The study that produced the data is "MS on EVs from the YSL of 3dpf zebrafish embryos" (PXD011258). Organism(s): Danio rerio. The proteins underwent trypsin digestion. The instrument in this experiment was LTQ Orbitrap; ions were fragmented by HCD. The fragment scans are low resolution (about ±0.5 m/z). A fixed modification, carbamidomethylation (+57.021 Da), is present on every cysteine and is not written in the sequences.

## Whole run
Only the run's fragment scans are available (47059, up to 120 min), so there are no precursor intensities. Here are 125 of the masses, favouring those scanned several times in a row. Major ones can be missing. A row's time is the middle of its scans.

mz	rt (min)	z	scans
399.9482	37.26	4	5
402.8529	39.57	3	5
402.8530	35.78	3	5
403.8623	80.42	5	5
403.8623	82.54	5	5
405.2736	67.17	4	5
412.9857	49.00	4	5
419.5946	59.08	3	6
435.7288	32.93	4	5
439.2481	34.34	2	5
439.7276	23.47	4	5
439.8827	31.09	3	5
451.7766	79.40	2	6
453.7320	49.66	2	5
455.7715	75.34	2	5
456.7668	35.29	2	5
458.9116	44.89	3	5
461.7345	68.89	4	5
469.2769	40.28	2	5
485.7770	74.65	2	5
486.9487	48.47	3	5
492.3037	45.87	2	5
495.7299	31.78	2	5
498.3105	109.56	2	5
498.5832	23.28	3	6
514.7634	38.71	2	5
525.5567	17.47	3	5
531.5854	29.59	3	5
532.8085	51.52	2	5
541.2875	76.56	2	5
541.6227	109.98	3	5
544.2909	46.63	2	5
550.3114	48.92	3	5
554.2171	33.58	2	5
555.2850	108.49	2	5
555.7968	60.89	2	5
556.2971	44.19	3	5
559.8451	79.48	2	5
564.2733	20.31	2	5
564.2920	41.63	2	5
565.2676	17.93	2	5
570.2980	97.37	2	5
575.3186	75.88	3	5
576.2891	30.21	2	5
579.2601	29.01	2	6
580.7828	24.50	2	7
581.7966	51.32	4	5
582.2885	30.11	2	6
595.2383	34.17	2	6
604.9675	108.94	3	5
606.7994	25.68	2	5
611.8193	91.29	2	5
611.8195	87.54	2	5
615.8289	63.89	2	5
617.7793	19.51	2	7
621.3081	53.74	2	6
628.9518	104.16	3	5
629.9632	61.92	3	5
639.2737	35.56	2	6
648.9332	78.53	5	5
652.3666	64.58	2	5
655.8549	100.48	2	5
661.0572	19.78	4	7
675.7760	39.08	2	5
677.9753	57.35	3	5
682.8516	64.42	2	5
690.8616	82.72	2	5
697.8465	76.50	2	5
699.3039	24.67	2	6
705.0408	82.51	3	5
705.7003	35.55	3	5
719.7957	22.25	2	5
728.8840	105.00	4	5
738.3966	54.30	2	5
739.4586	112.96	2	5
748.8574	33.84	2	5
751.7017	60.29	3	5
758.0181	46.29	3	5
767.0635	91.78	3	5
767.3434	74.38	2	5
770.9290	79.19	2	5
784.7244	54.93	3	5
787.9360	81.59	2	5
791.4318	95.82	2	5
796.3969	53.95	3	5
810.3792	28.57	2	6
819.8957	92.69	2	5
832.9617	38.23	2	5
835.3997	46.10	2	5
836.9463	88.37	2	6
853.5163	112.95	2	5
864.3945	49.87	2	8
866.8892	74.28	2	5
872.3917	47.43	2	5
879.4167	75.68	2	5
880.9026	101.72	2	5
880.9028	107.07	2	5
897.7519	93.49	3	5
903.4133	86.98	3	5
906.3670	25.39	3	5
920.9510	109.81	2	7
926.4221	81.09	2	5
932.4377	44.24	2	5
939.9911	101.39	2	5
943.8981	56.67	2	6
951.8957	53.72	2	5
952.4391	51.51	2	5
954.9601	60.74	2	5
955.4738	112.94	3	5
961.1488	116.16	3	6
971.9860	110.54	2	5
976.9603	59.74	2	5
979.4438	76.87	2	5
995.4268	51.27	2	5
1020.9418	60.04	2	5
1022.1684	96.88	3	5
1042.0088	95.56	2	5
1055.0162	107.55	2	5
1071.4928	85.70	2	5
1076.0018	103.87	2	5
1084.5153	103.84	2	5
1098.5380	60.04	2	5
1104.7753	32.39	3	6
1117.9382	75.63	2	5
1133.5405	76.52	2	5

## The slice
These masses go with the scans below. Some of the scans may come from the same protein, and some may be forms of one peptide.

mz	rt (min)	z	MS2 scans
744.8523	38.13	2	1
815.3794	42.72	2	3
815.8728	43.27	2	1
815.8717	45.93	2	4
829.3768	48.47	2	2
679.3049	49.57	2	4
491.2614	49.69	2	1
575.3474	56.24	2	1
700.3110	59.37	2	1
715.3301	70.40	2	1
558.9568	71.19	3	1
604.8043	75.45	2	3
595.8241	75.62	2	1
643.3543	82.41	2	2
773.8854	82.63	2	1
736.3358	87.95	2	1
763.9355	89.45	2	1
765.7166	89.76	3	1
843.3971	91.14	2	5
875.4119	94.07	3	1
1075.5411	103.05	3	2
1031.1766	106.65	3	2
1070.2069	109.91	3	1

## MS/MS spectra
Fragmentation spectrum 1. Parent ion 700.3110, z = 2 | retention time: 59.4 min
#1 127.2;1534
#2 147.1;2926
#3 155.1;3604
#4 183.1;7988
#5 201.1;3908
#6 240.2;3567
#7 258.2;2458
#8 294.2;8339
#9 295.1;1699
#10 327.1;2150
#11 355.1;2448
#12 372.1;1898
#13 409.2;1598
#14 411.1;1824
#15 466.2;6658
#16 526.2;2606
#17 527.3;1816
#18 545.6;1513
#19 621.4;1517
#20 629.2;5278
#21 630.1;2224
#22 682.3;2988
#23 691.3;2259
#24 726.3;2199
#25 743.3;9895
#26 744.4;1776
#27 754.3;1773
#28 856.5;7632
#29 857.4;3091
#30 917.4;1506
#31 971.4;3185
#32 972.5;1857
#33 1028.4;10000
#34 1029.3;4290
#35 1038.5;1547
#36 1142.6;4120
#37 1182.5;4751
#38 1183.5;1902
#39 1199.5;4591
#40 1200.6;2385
Peptide: [+42.0106]-TGGNGDLNYGDFK (confidence 45%)
From: Apolipoprotein Bb, tandem duplicate 1 isoform X1 (apobb.1, A0A8M2B7H0), if the peptide is right
What each peak is: y1 147.1 | b2-H2O 183.1 | b2 201.1 | b3-H2O 240.2 | b3 258.2 | y2 294.2 | b4-NH3 355.1 | b4 372.1 | y3 409.2 | b5-H2O 411.1 | y4 466.2 | b6-H2O 526.2 | y5 629.2 | y5 13C 630.1 | precursor-H2O 2+ 691.3 | y6-NH3 726.3 | y6 743.3 | y6 13C 744.4 | b8-NH3 754.3 | y7 856.5 | y7 13C 857.4 | b9-NH3 917.4 | y8 971.4 | y8 13C 972.5 | y9 1028.4 | y9 13C 1029.3 | y10 1142.6 | y11-NH3 1182.5 | y11-NH3 13C 1183.5 | y11 1199.5 | y11 13C 1200.6

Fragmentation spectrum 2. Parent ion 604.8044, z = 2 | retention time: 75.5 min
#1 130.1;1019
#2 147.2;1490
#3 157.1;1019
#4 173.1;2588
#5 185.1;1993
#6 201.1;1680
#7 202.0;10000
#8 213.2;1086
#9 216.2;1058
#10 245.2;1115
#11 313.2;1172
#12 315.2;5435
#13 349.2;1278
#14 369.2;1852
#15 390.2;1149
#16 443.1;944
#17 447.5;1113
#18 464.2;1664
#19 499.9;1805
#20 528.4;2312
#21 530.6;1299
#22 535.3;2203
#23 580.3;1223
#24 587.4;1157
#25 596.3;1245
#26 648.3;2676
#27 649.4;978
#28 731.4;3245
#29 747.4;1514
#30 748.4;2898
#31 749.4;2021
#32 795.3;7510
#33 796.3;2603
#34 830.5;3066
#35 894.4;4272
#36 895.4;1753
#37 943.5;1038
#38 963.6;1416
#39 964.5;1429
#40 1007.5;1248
Peptide: SNLVM[+15.9949]IADAMK (confidence 99%)
From: Apolipoprotein Bb, tandem duplicate 1 isoform X1 (apobb.1, A0A8M2B7H0)
What each peak is: y1-NH3 130.1 | y1 147.2 | b2-NH3 185.1 | b2 202.0 | b3 315.2 | y3 349.2 | y4 464.2 | y5 535.3 | y6 648.3 | y6 13C 649.4 | y7 795.3 | y7 13C 796.3 | y8 894.4 | y8 13C 895.4 | y9 1007.5

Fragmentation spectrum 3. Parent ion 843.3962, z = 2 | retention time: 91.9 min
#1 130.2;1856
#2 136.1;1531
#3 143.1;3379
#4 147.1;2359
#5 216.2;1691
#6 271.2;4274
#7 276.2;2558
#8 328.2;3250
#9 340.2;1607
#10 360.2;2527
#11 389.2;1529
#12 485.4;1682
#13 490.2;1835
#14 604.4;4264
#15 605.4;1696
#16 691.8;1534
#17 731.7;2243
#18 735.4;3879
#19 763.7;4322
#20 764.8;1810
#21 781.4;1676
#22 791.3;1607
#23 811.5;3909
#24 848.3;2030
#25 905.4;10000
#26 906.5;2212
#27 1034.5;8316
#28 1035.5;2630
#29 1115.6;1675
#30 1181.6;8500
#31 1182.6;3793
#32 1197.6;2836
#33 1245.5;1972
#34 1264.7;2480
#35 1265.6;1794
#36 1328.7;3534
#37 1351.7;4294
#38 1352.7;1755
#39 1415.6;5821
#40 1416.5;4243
Peptide: AAQSM[+15.9949]FEGLMNTLEK (confidence 99%)
From: Apolipoprotein Bb, tandem duplicate 1 isoform X1 (apobb.1, A0A8M2B7H0)
What each peak is: y1-NH3 130.2 | b2 143.1 | y1 147.1 | b3 271.2 | y2 276.2 | b4-H2O 340.2 | y3 389.2 | y4 490.2 | y5 604.4 | y5 13C 605.4 | y6 735.4 | b7 781.4 | y7 848.3 | y8 905.4 | y8 13C 906.5 | y9 1034.5 | y9 13C 1035.5 | y10 1181.6 | y10 13C 1182.6 | y11 1328.7 | y12 1415.6 | y12 13C 1416.5

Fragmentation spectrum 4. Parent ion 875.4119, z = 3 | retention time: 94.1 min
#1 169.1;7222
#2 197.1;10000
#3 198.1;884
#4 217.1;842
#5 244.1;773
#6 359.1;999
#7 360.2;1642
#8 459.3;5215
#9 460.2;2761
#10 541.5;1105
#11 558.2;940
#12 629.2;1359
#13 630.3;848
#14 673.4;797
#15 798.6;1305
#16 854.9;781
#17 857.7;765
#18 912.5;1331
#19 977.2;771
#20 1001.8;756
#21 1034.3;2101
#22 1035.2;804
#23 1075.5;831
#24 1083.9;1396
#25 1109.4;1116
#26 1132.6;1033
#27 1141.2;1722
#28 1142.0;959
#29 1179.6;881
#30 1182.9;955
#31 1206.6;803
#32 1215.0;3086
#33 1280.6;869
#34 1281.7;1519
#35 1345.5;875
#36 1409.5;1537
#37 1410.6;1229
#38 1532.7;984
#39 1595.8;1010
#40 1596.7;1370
Peptide: [+26.0157]-VAFDVDENLSVETANEHVYATM[+15.9949]K (confidence 85%)
From: Apolipoprotein Bb, tandem duplicate 1 isoform X1 (apobb.1, A0A8M2B7H0)
What each peak is: a2 169.1 | b2 197.1 | b4 459.3 | b5 558.2 | y5 629.2 | b6 673.4 | y14 2+ 798.6 | y15 2+ 854.9 | y18 2+ 1034.3 | y19 2+ 1083.9 | y20 2+ 1141.2 | y10 1179.6 | y21 2+ 1215.0 | y11 1280.6 | y12 1409.5 | y12 13C 1410.6 | y14 1595.8

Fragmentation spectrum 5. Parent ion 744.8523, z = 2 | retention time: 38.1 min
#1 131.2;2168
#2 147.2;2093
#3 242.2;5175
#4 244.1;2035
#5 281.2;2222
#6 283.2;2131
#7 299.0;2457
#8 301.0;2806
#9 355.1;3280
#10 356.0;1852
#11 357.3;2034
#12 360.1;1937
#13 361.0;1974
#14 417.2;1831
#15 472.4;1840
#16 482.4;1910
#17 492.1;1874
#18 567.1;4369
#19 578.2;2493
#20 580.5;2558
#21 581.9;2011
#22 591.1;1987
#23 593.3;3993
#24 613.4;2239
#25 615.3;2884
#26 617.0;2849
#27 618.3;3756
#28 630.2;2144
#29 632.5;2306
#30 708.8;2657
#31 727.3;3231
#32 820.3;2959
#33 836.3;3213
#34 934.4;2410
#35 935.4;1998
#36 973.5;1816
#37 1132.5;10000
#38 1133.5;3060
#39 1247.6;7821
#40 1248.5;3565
Peptide: LQDPTNSDCPTIK (confidence 99%)
From: Condensin complex subunit 3 isoform X1 (ncapg, A0AC58IZN7)
What each peak is: y1 147.2 | b2 or y2-H2O 242.2 | b3 357.3 | y10 2+ 567.1 | y5 618.3 | y7 820.3 | y8 934.4 | y10 1132.5 | y10 13C 1133.5 | y11 1247.6 | y11 13C 1248.5

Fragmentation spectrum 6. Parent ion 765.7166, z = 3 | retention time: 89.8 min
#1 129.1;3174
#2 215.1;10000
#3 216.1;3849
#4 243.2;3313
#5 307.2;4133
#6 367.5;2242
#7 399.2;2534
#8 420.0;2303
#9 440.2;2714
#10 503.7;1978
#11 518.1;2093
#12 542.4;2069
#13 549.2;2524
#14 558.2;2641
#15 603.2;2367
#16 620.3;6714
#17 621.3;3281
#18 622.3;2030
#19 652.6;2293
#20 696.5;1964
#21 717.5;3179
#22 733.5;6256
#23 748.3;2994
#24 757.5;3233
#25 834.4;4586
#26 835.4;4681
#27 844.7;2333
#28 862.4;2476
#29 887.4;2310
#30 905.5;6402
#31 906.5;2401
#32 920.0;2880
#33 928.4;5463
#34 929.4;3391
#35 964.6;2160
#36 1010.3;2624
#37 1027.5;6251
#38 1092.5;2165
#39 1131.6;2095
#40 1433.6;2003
Peptide: EISQYKLPGMNEATLAEICK (confidence 99%)
From: Apolipoprotein Bb, tandem duplicate 1 isoform X1 (apobb.1, A0A8M2B7H0)
What each peak is: y1-H2O 129.1 | a2 215.1 | b2 243.2 | y2 307.2 | y6 2+ 367.5 | y3 420.0 | b4-H2O 440.2 | y9 2+ 518.1 | y4 549.2 | b5-H2O or y5-NH3 603.2 | y5 620.3 | y13 2+ 717.5 | y6 733.5 | y7 834.4 | b7 862.4 | y8-H2O 887.4 | y8 905.5 | y8 13C 906.5 | y10-NH3 1131.6 | y13 1433.6

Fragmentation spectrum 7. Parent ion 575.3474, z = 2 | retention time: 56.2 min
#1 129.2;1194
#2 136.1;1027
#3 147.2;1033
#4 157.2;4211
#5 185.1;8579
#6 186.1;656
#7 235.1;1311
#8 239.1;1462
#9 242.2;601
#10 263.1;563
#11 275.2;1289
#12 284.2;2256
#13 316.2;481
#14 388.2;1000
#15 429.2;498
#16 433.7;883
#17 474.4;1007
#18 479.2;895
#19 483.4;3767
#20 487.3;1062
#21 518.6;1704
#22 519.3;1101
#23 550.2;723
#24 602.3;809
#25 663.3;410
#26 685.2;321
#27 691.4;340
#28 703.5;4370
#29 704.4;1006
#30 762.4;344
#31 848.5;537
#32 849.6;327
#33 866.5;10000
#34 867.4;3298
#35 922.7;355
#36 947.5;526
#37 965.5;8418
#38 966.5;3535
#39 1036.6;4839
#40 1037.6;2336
Peptide: IAVYTDVLKK (confidence 99%)
From: Large ribosomal subunit protein uL13 (rpl13a, Q1LYB7)
What each peak is: y1-H2O 129.2 | Imm-Y 136.1 | y1 147.2 | a2 157.2 | b2 185.1 | y2 275.2 | b3 284.2 | y3 388.2 | b4-H2O 429.2 | y7 2+ 433.7 | y8-H2O 2+ 474.4 | y8 2+ 483.4 | y4 487.3 | y5 602.3 | b6 663.3 | y6 703.5 | y6 13C 704.4 | b7 762.4 | y7-H2O 848.5 | y7-H2O 13C 849.6 | y7 866.5 | y7 13C 867.4 | y8-H2O 947.5 | y8 965.5 | y8 13C 966.5 | y9 1036.6 | y9 13C 1037.6

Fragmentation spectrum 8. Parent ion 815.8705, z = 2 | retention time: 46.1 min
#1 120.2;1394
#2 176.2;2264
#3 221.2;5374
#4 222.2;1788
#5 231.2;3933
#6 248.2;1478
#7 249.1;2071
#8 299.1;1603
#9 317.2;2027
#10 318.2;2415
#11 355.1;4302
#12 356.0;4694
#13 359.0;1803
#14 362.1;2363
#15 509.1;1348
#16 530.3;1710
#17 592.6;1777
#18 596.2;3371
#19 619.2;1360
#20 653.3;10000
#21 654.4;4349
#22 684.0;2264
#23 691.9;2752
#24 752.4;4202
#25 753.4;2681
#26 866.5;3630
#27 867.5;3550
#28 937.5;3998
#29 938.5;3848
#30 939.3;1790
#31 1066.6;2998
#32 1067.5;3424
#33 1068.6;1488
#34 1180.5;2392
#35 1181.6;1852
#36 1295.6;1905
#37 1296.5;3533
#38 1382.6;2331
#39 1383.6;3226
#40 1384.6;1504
Peptide: FTSNNEAN[+0.9840]VGSFNTK (confidence 40%) / FTSN[+0.9840]NEANVGSFNTK (confidence 30%) / FTSNN[+0.9840]EANVGSFNTK (confidence 25%)
Same sequence; the site is what is uncertain.
From: Apolipoprotein Bb, tandem duplicate 1 isoform X1 (apobb.1, A0A8M2B7H0)
What each peak is, taking the likeliest candidate: a2 221.2 | y2 248.2 | b2 249.1 | b3-H2O 318.2 | y3 362.1 | y4 509.1 | y5 596.2 | y6 653.3 | y6 13C 654.4 | y13 2+ 691.9 | y7 752.4 | y8 867.5 | y9 938.5 | y9 13C 939.3 | y10 1067.5 | y10 13C 1068.6 | y12 1295.6 | y13 1382.6 | b13 1383.6 | b13 13C 1384.6

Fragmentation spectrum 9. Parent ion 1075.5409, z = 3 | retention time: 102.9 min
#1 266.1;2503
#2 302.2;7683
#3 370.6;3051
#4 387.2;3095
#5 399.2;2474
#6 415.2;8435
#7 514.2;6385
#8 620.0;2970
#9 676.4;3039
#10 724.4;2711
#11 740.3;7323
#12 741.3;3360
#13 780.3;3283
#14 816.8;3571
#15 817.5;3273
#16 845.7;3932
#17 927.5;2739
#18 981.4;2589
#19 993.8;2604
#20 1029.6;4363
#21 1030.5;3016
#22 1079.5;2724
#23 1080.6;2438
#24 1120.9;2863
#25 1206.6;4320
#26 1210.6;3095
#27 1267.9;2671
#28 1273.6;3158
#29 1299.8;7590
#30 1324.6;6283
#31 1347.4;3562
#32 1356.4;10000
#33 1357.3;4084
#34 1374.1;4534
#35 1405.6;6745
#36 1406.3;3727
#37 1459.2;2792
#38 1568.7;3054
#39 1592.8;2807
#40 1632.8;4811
Peptide: [+42.0106]-TTGIVLDAGDGVTHNVPVYEGYALPHAIM[+15.9949]R (confidence 35%)
From: Actin alpha cardiac muscle 1b (actc1b, Q9I8V1), if the peptide is right
What each peak is: b3 302.2 | y6 2+ 370.6 | b4 415.2 | b5 514.2 | b7-H2O 724.4 | y6 740.3 | y6 13C 741.3 | y14 2+ 816.8 | b17 2+ 845.7 | y20 2+ 1120.9 | y22 2+ 1206.6 | y11 1273.6 | y24 2+ 1299.8 | y25 2+ 1356.4 | y26 2+ 1405.6 | b16 1592.8 | y14 1632.8

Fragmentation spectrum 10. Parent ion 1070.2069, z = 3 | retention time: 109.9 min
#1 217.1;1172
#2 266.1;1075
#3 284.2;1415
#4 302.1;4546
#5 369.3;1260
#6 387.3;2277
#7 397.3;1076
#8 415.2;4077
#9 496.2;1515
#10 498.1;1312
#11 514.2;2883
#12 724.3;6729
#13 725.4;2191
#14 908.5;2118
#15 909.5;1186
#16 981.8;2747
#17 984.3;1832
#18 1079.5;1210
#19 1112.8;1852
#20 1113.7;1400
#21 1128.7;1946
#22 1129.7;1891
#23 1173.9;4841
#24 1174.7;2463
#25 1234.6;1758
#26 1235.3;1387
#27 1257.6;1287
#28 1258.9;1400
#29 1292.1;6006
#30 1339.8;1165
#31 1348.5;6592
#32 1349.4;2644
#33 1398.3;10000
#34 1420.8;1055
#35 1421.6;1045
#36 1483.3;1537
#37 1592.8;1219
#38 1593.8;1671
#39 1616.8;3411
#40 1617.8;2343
Peptide: [+42.0106]-TTGIVLDAGDGVTHNVPVYEGYALPHAIMR (confidence 30%)
From: Actin alpha cardiac muscle 1b (actc1b, Q9I8V1), if the peptide is right
What each peak is: a2 217.1 | b3-H2O 284.2 | b3 302.1 | a4 387.3 | b4-H2O 397.3 | b4 415.2 | b5-H2O 496.2 | b5 514.2 | y6 724.3 | y6 13C 725.4 | y8 908.5 | y8 13C 909.5 | y17 2+ 984.3 | y20 2+ 1112.8 | y10 1128.7 | y11 1257.6 | y24 2+ or b25 2+ 1292.1 | y25 2+ 1348.5 | y12 1420.8 | y12 13C 1421.6 | b16 1592.8 | y14 1616.8 | y14 13C 1617.8

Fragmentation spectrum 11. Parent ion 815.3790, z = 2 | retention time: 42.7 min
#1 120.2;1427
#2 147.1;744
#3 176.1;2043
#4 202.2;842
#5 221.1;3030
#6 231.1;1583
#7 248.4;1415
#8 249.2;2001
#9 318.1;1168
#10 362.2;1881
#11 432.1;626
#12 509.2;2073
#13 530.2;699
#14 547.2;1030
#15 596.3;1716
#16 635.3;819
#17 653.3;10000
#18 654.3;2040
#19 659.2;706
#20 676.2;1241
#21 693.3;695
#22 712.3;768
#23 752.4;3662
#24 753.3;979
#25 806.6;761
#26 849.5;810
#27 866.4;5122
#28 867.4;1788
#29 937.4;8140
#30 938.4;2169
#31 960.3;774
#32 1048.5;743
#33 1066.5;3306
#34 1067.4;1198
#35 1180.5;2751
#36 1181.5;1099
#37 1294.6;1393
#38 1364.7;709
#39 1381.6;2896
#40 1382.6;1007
Peptide: FTSNNEANVGSFNTK (confidence 99%)
From: Apolipoprotein Bb, tandem duplicate 1 isoform X1 (apobb.1, A0A8M2B7H0)
What each peak is: y1 147.1 | a2 221.1 | b2-H2O or y2-NH3 231.1 | b2 249.2 | b3-H2O 318.1 | y3 362.2 | b4-H2O 432.1 | y4 509.2 | b5-NH3 547.2 | y5 596.3 | y6-H2O 635.3 | y6 653.3 | y6 13C 654.3 | b6-NH3 676.2 | b6 693.3 | y7 752.4 | y7 13C 753.3 | precursor-H2O 2+ 806.6 | y8-NH3 849.5 | y8 866.4 | y8 13C 867.4 | y9 937.4 | y9 13C 938.4 | b9-NH3 960.3 | y10-H2O 1048.5 | y10 1066.5 | y10 13C 1067.4 | y11 1180.5 | y11 13C 1181.5 | y12 1294.6 | y13 1381.6 | b13 1382.6

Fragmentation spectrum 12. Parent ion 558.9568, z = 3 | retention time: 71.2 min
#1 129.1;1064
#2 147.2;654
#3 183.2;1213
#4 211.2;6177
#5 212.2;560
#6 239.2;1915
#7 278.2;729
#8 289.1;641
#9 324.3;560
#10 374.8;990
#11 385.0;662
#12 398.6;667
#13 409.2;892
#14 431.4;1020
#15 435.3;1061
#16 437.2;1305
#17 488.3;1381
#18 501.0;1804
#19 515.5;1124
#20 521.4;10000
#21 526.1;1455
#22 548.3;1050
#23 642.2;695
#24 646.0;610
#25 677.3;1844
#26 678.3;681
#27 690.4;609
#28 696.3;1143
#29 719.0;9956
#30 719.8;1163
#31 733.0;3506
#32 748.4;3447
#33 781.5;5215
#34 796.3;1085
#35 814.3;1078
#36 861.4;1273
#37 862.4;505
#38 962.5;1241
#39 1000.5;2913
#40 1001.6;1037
Peptide: LPGMNEATLAEICKK (confidence 99%)
From: Apolipoprotein Bb, tandem duplicate 1 isoform X1 (apobb.1, A0A8M2B7H0)
What each peak is: y1-H2O or y2-H2O 2+ 129.1 | y1 147.2 | b2 211.2 | y6 2+ 374.8 | b8-H2O 2+ 398.6 | y7 2+ 431.4 | y3 435.3 | y14 3+ 521.4 | y4 548.3 | b6 642.2 | y5 677.3 | y5 13C 678.3 | y13 2+ 733.0 | y6 748.4 | y14 2+ 781.5 | b8-H2O 796.3 | b8 814.3 | y7 861.4 | y7 13C 862.4 | y8 962.5

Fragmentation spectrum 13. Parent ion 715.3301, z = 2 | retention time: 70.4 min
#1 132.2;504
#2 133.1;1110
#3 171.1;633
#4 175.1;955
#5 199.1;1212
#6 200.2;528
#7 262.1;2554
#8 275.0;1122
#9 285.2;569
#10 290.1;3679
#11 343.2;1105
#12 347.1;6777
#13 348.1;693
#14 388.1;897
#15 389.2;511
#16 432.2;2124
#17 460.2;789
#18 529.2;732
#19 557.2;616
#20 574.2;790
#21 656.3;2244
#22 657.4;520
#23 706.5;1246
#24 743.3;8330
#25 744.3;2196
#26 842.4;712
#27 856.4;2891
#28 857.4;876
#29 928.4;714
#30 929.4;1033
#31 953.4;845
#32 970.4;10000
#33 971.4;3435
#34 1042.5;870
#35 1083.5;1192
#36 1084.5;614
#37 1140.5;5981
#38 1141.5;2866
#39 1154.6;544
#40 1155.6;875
Peptide: CEGINISGNFYR (confidence 99%)
From: Large ribosomal subunit protein uL13 (rpl13a, Q1LYB7)
What each peak is: a1 133.1 | y1 175.1 | a2 262.1 | b2 290.1 | b3 347.1 | a4 432.2 | b4 460.2 | b5-NH3 557.2 | b5 574.2 | y5 656.3 | y5 13C 657.4 | precursor-H2O 2+ 706.5 | y6 743.3 | y6 13C 744.3 | y7 856.4 | y7 13C 857.4 | b9-NH3 928.4 | y8-NH3 953.4 | y8 970.4 | y8 13C 971.4 | y9 1083.5 | y9 13C 1084.5 | y10 1140.5 | y10 13C 1141.5

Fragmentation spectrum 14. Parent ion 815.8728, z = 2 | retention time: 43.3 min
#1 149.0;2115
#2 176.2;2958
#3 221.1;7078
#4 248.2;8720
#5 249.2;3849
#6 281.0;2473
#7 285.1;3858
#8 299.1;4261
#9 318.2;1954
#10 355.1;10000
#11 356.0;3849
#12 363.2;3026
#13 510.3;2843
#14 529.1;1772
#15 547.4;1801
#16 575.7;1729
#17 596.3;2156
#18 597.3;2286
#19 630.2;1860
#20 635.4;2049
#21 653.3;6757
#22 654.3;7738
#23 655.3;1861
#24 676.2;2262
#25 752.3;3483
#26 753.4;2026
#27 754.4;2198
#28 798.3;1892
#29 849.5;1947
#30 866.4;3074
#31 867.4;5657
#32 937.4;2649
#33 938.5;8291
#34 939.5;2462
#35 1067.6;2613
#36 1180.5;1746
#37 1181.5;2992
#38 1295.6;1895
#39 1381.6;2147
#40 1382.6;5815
Peptide: FTSNNEANVGSFN[+0.9840]TK (confidence 98%)
From: Apolipoprotein Bb, tandem duplicate 1 isoform X1 (apobb.1, A0A8M2B7H0)
What each peak is: a2 221.1 | y2 248.2 | b3-H2O 318.2 | y3 363.2 | y4 510.3 | y5 597.3 | y6 654.3 | y6 13C 655.3 | b6-NH3 676.2 | y7 753.4 | y8-H2O 849.5 | y8 867.4 | y9 938.5 | y9 13C 939.5 | y10 1067.6 | y11 1181.5 | y12 1295.6 | y13 1382.6

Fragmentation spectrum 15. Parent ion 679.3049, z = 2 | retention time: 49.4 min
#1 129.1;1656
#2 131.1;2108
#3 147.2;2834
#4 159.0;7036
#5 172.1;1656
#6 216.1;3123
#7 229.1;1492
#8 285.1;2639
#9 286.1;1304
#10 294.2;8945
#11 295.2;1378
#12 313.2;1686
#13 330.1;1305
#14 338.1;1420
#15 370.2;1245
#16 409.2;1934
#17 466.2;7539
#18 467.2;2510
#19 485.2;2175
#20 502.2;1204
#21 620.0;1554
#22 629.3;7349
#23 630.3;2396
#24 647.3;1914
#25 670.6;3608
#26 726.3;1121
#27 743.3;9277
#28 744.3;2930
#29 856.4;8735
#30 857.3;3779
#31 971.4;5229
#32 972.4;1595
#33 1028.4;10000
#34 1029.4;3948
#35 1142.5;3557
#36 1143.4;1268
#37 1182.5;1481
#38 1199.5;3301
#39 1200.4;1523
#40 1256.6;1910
Peptide: TGGNGDLNYGDFK (confidence 99%)
From: Apolipoprotein Bb, tandem duplicate 1 isoform X1 (apobb.1, A0A8M2B7H0)
What each peak is: y1-H2O 129.1 | a2 131.1 | y1 147.2 | b2 159.0 | b3 216.1 | y2 294.2 | b4-NH3 313.2 | b4 330.1 | b5-NH3 370.2 | y3 409.2 | y4 466.2 | y4 13C 467.2 | b6-NH3 485.2 | b6 502.2 | y12-H2O 2+ 620.0 | y5 629.3 | y5 13C 630.3 | precursor-H2O 2+ 670.6 | y6-NH3 726.3 | y6 743.3 | y6 13C 744.3 | y7 856.4 | y7 13C 857.3 | y8 971.4 | y8 13C 972.4 | y9 1028.4 | y9 13C 1029.4 | y10 1142.5 | y10 13C 1143.4 | y11-NH3 1182.5 | y11 1199.5 | y11 13C 1200.4 | y12 1256.6

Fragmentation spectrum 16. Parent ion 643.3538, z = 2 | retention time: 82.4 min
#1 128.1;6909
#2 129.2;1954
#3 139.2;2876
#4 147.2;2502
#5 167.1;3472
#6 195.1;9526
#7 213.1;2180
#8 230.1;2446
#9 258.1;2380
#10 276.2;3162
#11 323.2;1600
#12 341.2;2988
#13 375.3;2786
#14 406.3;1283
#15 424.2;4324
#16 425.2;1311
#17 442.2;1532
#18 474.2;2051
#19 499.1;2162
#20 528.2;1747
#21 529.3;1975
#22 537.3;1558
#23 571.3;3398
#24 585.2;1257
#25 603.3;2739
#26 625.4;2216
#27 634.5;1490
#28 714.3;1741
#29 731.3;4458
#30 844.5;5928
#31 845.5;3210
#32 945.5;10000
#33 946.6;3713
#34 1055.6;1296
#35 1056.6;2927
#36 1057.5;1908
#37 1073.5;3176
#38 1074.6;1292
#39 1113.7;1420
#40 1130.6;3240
Peptide: [+42.0106]-LGQTLQEVVEK (confidence 75%)
From: Apolipoprotein Bb, tandem duplicate 1 isoform X1 (apobb.1, A0A8M2B7H0), if the peptide is right
What each peak is: a1 128.1 | y1 147.2 | b2-H2O 195.1 | b2 213.1 | y2-H2O 258.1 | y2 276.2 | b3-H2O 323.2 | b3 341.2 | y3 375.3 | b4-H2O 424.2 | b4 442.2 | y4 474.2 | b5-H2O or y9 2+ 537.3 | y5 603.3 | precursor-H2O 2+ 634.5 | y6-NH3 714.3 | y6 731.3 | y7 844.5 | y7 13C 845.5 | y8 945.5 | y8 13C 946.6 | y9-H2O 1055.6 | y9-NH3 1056.6 | y9-NH3 13C 1057.5 | y9 1073.5 | y9 13C 1074.6 | y10 1130.6

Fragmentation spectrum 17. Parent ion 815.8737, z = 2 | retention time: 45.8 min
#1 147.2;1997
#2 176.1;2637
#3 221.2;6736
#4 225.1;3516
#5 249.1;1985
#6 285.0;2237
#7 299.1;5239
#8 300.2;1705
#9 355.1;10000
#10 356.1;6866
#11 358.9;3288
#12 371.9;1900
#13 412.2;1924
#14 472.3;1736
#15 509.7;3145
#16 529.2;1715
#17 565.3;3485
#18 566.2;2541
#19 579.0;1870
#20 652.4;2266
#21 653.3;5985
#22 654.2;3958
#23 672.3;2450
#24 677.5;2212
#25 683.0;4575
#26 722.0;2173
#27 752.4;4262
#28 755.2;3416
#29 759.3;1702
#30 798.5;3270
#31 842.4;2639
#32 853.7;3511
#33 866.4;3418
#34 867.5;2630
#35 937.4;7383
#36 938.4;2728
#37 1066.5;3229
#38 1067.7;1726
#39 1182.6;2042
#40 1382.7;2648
Compared with scan 11, the neutral mass is about 0.99 Da heavier. The peaks in common include scan 11's b2, y1, y6, y7, y8, y9 and y10.
Peptide: FTSN[+0.9840]NEANVGSFNTK (confidence 55%) / FTSNN[+0.9840]EANVGSFNTK (confidence 35%)
Same sequence; the site is what is uncertain.
From: Apolipoprotein Bb, tandem duplicate 1 isoform X1 (apobb.1, A0A8M2B7H0)
What each peak is, taking the likeliest candidate: y1 147.2 | a2 221.2 | b2 249.1 | b5 565.3 | y6 653.3 | y7 752.4 | y8 866.4 | y9 937.4 | y9 13C 938.4 | y10 1066.5 | y10 13C 1067.7 | y13 1382.7

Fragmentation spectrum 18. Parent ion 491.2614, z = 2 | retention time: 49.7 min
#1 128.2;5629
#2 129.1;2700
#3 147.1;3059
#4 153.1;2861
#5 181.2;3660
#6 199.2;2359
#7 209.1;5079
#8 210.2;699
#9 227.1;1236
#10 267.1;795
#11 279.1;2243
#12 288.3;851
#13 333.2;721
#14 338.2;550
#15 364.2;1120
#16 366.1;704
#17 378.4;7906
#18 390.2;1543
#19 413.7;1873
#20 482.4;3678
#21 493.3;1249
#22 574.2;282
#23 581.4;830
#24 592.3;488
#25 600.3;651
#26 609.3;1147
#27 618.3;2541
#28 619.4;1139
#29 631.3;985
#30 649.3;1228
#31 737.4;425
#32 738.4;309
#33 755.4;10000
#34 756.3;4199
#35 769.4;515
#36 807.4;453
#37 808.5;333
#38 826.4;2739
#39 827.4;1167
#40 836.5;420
Peptide: [+42.0106]-LAHEVGWK (confidence 85%)
From: Large ribosomal subunit protein uL13 (rpl13a, Q1LYB7)
What each peak is: a1 128.2 | y1 147.1 | a2 199.2 | b2-H2O 209.1 | b2 227.1 | y2 333.2 | b3 364.2 | y6 2+ 378.4 | y3 390.2 | y7 2+ 413.7 | precursor-H2O 2+ 482.4 | b4 493.3 | b5-H2O 574.2 | b5 592.3 | y5-H2O 600.3 | y5 618.3 | y5 13C 619.4 | b6-H2O 631.3 | b6 649.3 | y6-H2O 737.4 | y6 755.4 | y6 13C 756.3 | a7 807.4 | y7 826.4 | y7 13C 827.4

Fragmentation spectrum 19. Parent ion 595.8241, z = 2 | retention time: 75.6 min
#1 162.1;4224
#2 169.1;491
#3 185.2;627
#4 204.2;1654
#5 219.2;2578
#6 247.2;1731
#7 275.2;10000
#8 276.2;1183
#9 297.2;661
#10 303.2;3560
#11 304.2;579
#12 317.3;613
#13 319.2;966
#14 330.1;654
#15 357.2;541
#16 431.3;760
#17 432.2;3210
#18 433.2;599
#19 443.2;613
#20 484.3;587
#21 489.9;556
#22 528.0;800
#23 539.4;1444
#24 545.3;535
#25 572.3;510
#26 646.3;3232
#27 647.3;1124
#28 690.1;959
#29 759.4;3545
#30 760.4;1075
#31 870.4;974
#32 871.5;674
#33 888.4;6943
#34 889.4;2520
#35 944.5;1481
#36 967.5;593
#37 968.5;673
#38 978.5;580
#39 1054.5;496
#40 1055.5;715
Peptide: [+26.0157]-IYEISQNIGK (confidence 35%)
From: Apolipoprotein Bb, tandem duplicate 1 isoform X1 (apobb.1, A0A8M2B7H0), if the peptide is right
What each peak is: y2 204.2 | a2 275.2 | b2 303.2 | y3 317.3 | y4 431.3 | b3 432.2 | b3 13C 433.2 | b4 545.3 | y6 646.3 | y6 13C 647.3 | y7 759.4 | y8-H2O 870.4 | y8 888.4 | y8 13C 889.4

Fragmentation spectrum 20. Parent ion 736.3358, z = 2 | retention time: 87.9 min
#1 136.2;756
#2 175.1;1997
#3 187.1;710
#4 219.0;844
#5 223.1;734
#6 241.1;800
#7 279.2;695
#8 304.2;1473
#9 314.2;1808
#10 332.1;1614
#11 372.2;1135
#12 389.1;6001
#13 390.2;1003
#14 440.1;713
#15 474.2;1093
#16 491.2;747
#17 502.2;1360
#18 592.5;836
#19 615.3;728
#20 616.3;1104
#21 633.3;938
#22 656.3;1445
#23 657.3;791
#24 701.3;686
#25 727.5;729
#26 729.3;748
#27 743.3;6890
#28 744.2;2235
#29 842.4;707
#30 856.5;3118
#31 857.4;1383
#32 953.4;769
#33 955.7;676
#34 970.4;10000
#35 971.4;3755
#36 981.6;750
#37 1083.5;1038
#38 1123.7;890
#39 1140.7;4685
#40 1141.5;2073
Against scan 13, the neutral mass is about 42.01 Da heavier. Recurring here: scan 13's y1, y5, y6, y7, y8, y9 and y10. Moved by the same mass: scan 13's b2 to 332.1, b3 to 389.1, b4 to 502.2, b5 to 616.3.
Peptide: [+42.0106]-CEGINISGNFYR (confidence 85%)
From: Large ribosomal subunit protein uL13 (rpl13a, Q1LYB7)
What each peak is: Imm-Y 136.2 | y1 175.1 | a2 304.2 | b2-H2O 314.2 | b2 332.1 | y6 2+ 372.2 | b3 389.1 | b3 13C 390.2 | a4 474.2 | b4 502.2 | b5 616.3 | y5 656.3 | y5 13C 657.3 | a6 701.3 | precursor-H2O 2+ 727.5 | b6 729.3 | y6 743.3 | y6 13C 744.2 | y7 856.5 | y7 13C 857.4 | y8-NH3 953.4 | y8 970.4 | y8 13C 971.4 | y9 1083.5 | y10 1140.7 | y10 13C 1141.5

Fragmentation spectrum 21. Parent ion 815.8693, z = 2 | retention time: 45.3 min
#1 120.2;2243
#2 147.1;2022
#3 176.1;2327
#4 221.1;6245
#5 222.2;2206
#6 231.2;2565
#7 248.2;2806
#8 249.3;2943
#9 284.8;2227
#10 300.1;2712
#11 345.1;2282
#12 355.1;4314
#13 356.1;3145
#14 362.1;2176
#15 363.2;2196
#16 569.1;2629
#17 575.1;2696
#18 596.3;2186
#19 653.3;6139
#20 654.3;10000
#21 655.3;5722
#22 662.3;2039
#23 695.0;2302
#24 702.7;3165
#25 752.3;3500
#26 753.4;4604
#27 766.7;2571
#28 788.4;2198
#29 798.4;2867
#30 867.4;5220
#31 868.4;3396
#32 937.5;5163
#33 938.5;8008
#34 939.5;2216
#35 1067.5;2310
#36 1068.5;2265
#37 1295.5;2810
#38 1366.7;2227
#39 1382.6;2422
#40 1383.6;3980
The same precursor as scan 14, but 2 min later. A modification may sit on another residue here, which would move the fragments between the two sites. Recurring here: scan 14's y2, y8, y9, y10, y12 and y13.
Peptide: FTSNNEAN[+0.9840]VGSFNTK (confidence 85%) / FTSNNEANVGSFN[+0.9840]TK (confidence 10%)
Same sequence; the site is what is uncertain.
From: Apolipoprotein Bb, tandem duplicate 1 isoform X1 (apobb.1, A0A8M2B7H0)
What each peak is, taking the likeliest candidate: y1 147.1 | a2 221.1 | b2-H2O or y2-NH3 231.2 | y2 248.2 | b2 249.3 | y3-NH3 345.1 | y3 362.1 | y5 596.3 | y6 653.3 | y7 752.3 | y8 867.4 | y8 13C 868.4 | y9 938.5 | y9 13C 939.5 | y10 1067.5 | y12 1295.5 | b13-NH3 1366.7 | y13 1382.6 | b13 1383.6

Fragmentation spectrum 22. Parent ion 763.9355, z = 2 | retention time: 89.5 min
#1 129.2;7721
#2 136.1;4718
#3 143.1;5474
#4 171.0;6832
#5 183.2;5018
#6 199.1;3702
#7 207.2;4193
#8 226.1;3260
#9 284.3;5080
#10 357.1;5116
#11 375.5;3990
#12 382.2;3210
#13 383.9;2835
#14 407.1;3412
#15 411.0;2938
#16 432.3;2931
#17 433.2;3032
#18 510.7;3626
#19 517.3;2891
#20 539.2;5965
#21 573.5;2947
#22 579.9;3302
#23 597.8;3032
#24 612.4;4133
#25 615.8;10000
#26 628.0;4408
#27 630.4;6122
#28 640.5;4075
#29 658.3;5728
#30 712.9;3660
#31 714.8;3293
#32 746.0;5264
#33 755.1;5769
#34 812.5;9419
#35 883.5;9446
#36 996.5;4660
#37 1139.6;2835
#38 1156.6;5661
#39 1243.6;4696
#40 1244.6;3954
Peptide: AVLSCIAPSAVTLPK (confidence 99%)
From: Condensin complex subunit 3 isoform X1 (ncapg, A0AC58IZN7)
What each peak is: y1-H2O 129.2 | a2 143.1 | b2 171.0 | y2-H2O 226.1 | b3 284.3 | y3 357.1 | y8 2+ 407.1 | precursor-H2O 2+ 755.1 | y8 812.5 | y9 883.5 | y10 996.5 | y11-NH3 1139.6 | y11 1156.6 | y12 1243.6 | y12 13C 1244.6

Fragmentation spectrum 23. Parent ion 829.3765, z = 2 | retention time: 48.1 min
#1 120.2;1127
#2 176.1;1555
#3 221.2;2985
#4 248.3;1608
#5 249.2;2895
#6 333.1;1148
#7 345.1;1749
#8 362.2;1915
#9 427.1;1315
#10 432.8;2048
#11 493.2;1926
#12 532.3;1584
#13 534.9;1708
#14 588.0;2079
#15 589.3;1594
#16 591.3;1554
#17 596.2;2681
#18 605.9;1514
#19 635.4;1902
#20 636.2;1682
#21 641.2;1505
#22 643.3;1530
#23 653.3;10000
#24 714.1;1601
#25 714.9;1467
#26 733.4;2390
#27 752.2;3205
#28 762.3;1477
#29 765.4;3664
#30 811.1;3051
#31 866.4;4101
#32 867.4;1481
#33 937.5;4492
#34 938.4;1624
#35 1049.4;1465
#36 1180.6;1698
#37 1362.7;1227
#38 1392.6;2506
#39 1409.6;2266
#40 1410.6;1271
Relative to scan 11, the neutral mass is about 27.99 Da heavier. Shared peaks include that scan's b2, y3, y5, y6, y7, y8, y9 and y11. Moved by the same mass: that scan's b13 to 1410.6, y13 to 1409.6.
Peptide: FTS[+27.9949]NNEANVGSFNTK (confidence 80%)
From: Apolipoprotein Bb, tandem duplicate 1 isoform X1 (apobb.1, A0A8M2B7H0), if the peptide is right
What each peak is: a2 221.2 | y2 248.3 | b2 249.2 | y3-NH3 345.1 | y3 362.2 | y5 596.2 | y6-H2O 635.4 | y6 653.3 | y7 752.2 | y8 866.4 | y8 13C 867.4 | y9 937.5 | y9 13C 938.4 | y11 1180.6 | b13-H2O or y13-NH3 1392.6 | y13 1409.6 | b13 1410.6

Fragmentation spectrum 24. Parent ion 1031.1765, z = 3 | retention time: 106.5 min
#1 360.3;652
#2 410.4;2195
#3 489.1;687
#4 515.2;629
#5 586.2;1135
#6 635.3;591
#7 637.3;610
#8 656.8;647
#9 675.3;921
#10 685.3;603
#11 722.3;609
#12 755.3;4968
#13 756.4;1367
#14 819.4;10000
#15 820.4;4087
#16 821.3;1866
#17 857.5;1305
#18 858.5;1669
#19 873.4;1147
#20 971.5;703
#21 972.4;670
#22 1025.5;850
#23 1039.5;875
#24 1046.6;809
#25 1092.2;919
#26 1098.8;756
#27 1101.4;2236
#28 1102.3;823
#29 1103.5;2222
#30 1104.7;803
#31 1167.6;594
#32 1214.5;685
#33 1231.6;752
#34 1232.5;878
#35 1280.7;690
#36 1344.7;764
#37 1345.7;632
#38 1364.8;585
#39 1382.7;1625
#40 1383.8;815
Peptide: SDGISGSVSTPGSGLLGFQLQGNIPSQM[+15.9949]NAR (confidence 90%)
From: Apolipoprotein Bb, tandem duplicate 1 isoform X1 (apobb.1, A0A8M2B7H0)
What each peak is: y3 360.3 | y7 2+ 410.4 | b7-H2O 586.2 | y5 635.3 | a8 675.3 | b8-H2O 685.3 | y6 722.3 | y7 819.4 | y7 13C 820.4 | b10-H2O 873.4 | precursor-H2O 3+ 1025.5 | y9 1046.6 | y21-H2O 2+ 1092.2 | y21 2+ 1101.4 | y10 1103.5 | y10 13C 1104.7 | y11 1231.6 | y12 1344.7 | y12 13C 1345.7

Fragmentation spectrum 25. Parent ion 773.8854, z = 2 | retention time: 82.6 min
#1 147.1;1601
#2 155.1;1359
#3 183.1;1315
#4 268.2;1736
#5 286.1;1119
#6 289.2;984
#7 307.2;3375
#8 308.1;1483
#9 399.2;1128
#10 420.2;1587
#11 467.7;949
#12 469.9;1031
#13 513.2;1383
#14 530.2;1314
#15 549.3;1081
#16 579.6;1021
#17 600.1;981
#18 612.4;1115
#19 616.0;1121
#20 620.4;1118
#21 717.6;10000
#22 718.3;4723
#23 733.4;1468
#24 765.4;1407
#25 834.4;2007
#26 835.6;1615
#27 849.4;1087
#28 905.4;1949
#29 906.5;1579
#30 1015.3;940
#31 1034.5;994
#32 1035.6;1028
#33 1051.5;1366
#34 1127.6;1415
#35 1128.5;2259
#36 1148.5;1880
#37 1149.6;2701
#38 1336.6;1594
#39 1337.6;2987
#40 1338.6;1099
Compared with scan 12, this peptide measures about 128.09 Da lighter. The peaks in common include that scan's y1. Moved by the same mass: scan 12's y3 to 307.2 (y2 here), y4 to 420.2 (y3 here), y5 to 549.3 (y4 here), y6 to 620.4 (y5 here), y7 to 733.4 (y6 here).
Peptide: LPGMNEATLAEICK (confidence 99%)
From: Apolipoprotein Bb, tandem duplicate 1 isoform X1 (apobb.1, A0A8M2B7H0)
What each peak is: y1 147.1 | a2 183.1 | b3 268.2 | y2-H2O 289.2 | y2 307.2 | b4 399.2 | y3 420.2 | b5 513.2 | y4 549.3 | y5 620.4 | y13 2+ 717.6 | y6 733.4 | y7 834.4 | y8 905.4 | y9 1034.5 | b11 1127.6 | y10 1148.5 | y12 1336.6

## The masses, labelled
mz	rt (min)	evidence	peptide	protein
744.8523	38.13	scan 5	LQDPTNSDCPTIK	ncapg
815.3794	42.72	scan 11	FTSNNEANVGSFNTK	apobb.1
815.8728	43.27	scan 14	FTSNNEANVGSFN[+0.9840]TK	apobb.1
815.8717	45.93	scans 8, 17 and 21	FTSNNEAN[+0.9840]VGSFNTK (site uncertain)	apobb.1
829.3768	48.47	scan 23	FTS[+27.9949]NNEANVGSFNTK (uncertain)	apobb.1, if the peptide is right
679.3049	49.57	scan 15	TGGNGDLNYGDFK	apobb.1
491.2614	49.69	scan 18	[+42.0106]-LAHEVGWK	rpl13a
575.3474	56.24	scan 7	IAVYTDVLKK	rpl13a
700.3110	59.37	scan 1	[+42.0106]-TGGNGDLNYGDFK (only a guess)	apobb.1, if the peptide is right
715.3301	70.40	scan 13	CEGINISGNFYR	rpl13a
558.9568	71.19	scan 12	LPGMNEATLAEICKK	apobb.1
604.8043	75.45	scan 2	SNLVM[+15.9949]IADAMK	apobb.1
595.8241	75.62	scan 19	[+26.0157]-IYEISQNIGK (only a guess)	apobb.1, if the peptide is right
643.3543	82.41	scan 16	[+42.0106]-LGQTLQEVVEK (uncertain)	apobb.1, if the peptide is right
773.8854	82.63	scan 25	LPGMNEATLAEICK	apobb.1
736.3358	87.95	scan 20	[+42.0106]-CEGINISGNFYR	rpl13a
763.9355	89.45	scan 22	AVLSCIAPSAVTLPK	ncapg
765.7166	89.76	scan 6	EISQYKLPGMNEATLAEICK	apobb.1
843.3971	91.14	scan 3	AAQSM[+15.9949]FEGLMNTLEK	apobb.1
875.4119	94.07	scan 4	[+26.0157]-VAFDVDENLSVETANEHVYATM[+15.9949]K	apobb.1
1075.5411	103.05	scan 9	[+42.0106]-TTGIVLDAGDGVTHNVPVYEGYALPHAIM[+15.9949]R (only a guess)	actc1b, if the peptide is right
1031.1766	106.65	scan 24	SDGISGSVSTPGSGLLGFQLQGNIPSQM[+15.9949]NAR	apobb.1
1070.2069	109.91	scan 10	[+42.0106]-TTGIVLDAGDGVTHNVPVYEGYALPHAIMR (only a guess)	actc1b, if the peptide is right

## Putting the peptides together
- Scans 2, 3, 4, 6, 8, 11, 12, 14, 15, 17, 21, 24 and 25: 9 peptides of Apolipoprotein Bb, tandem duplicate 1 isoform X1 (apobb.1, A0A8M2B7H0). These scans cover residues 3192-3242, 3401-3431, 3468-3482, 3555-3575 and 3630-3640 of its 3739 residues. Scans 1, 16, 19 and 23 may belong here too.
- Scans 5 and 22: 2 peptides of Condensin complex subunit 3 isoform X1 (ncapg, A0AC58IZN7). These scans cover residues 172-184 and 201-215 of its 1003 residues.
- Scans 7, 13, 18 and 20: 3 peptides of Large ribosomal subunit protein uL13 (rpl13a, Q1LYB7). These scans cover residues 40-51, 143-150 and 191-200 of its 205 residues.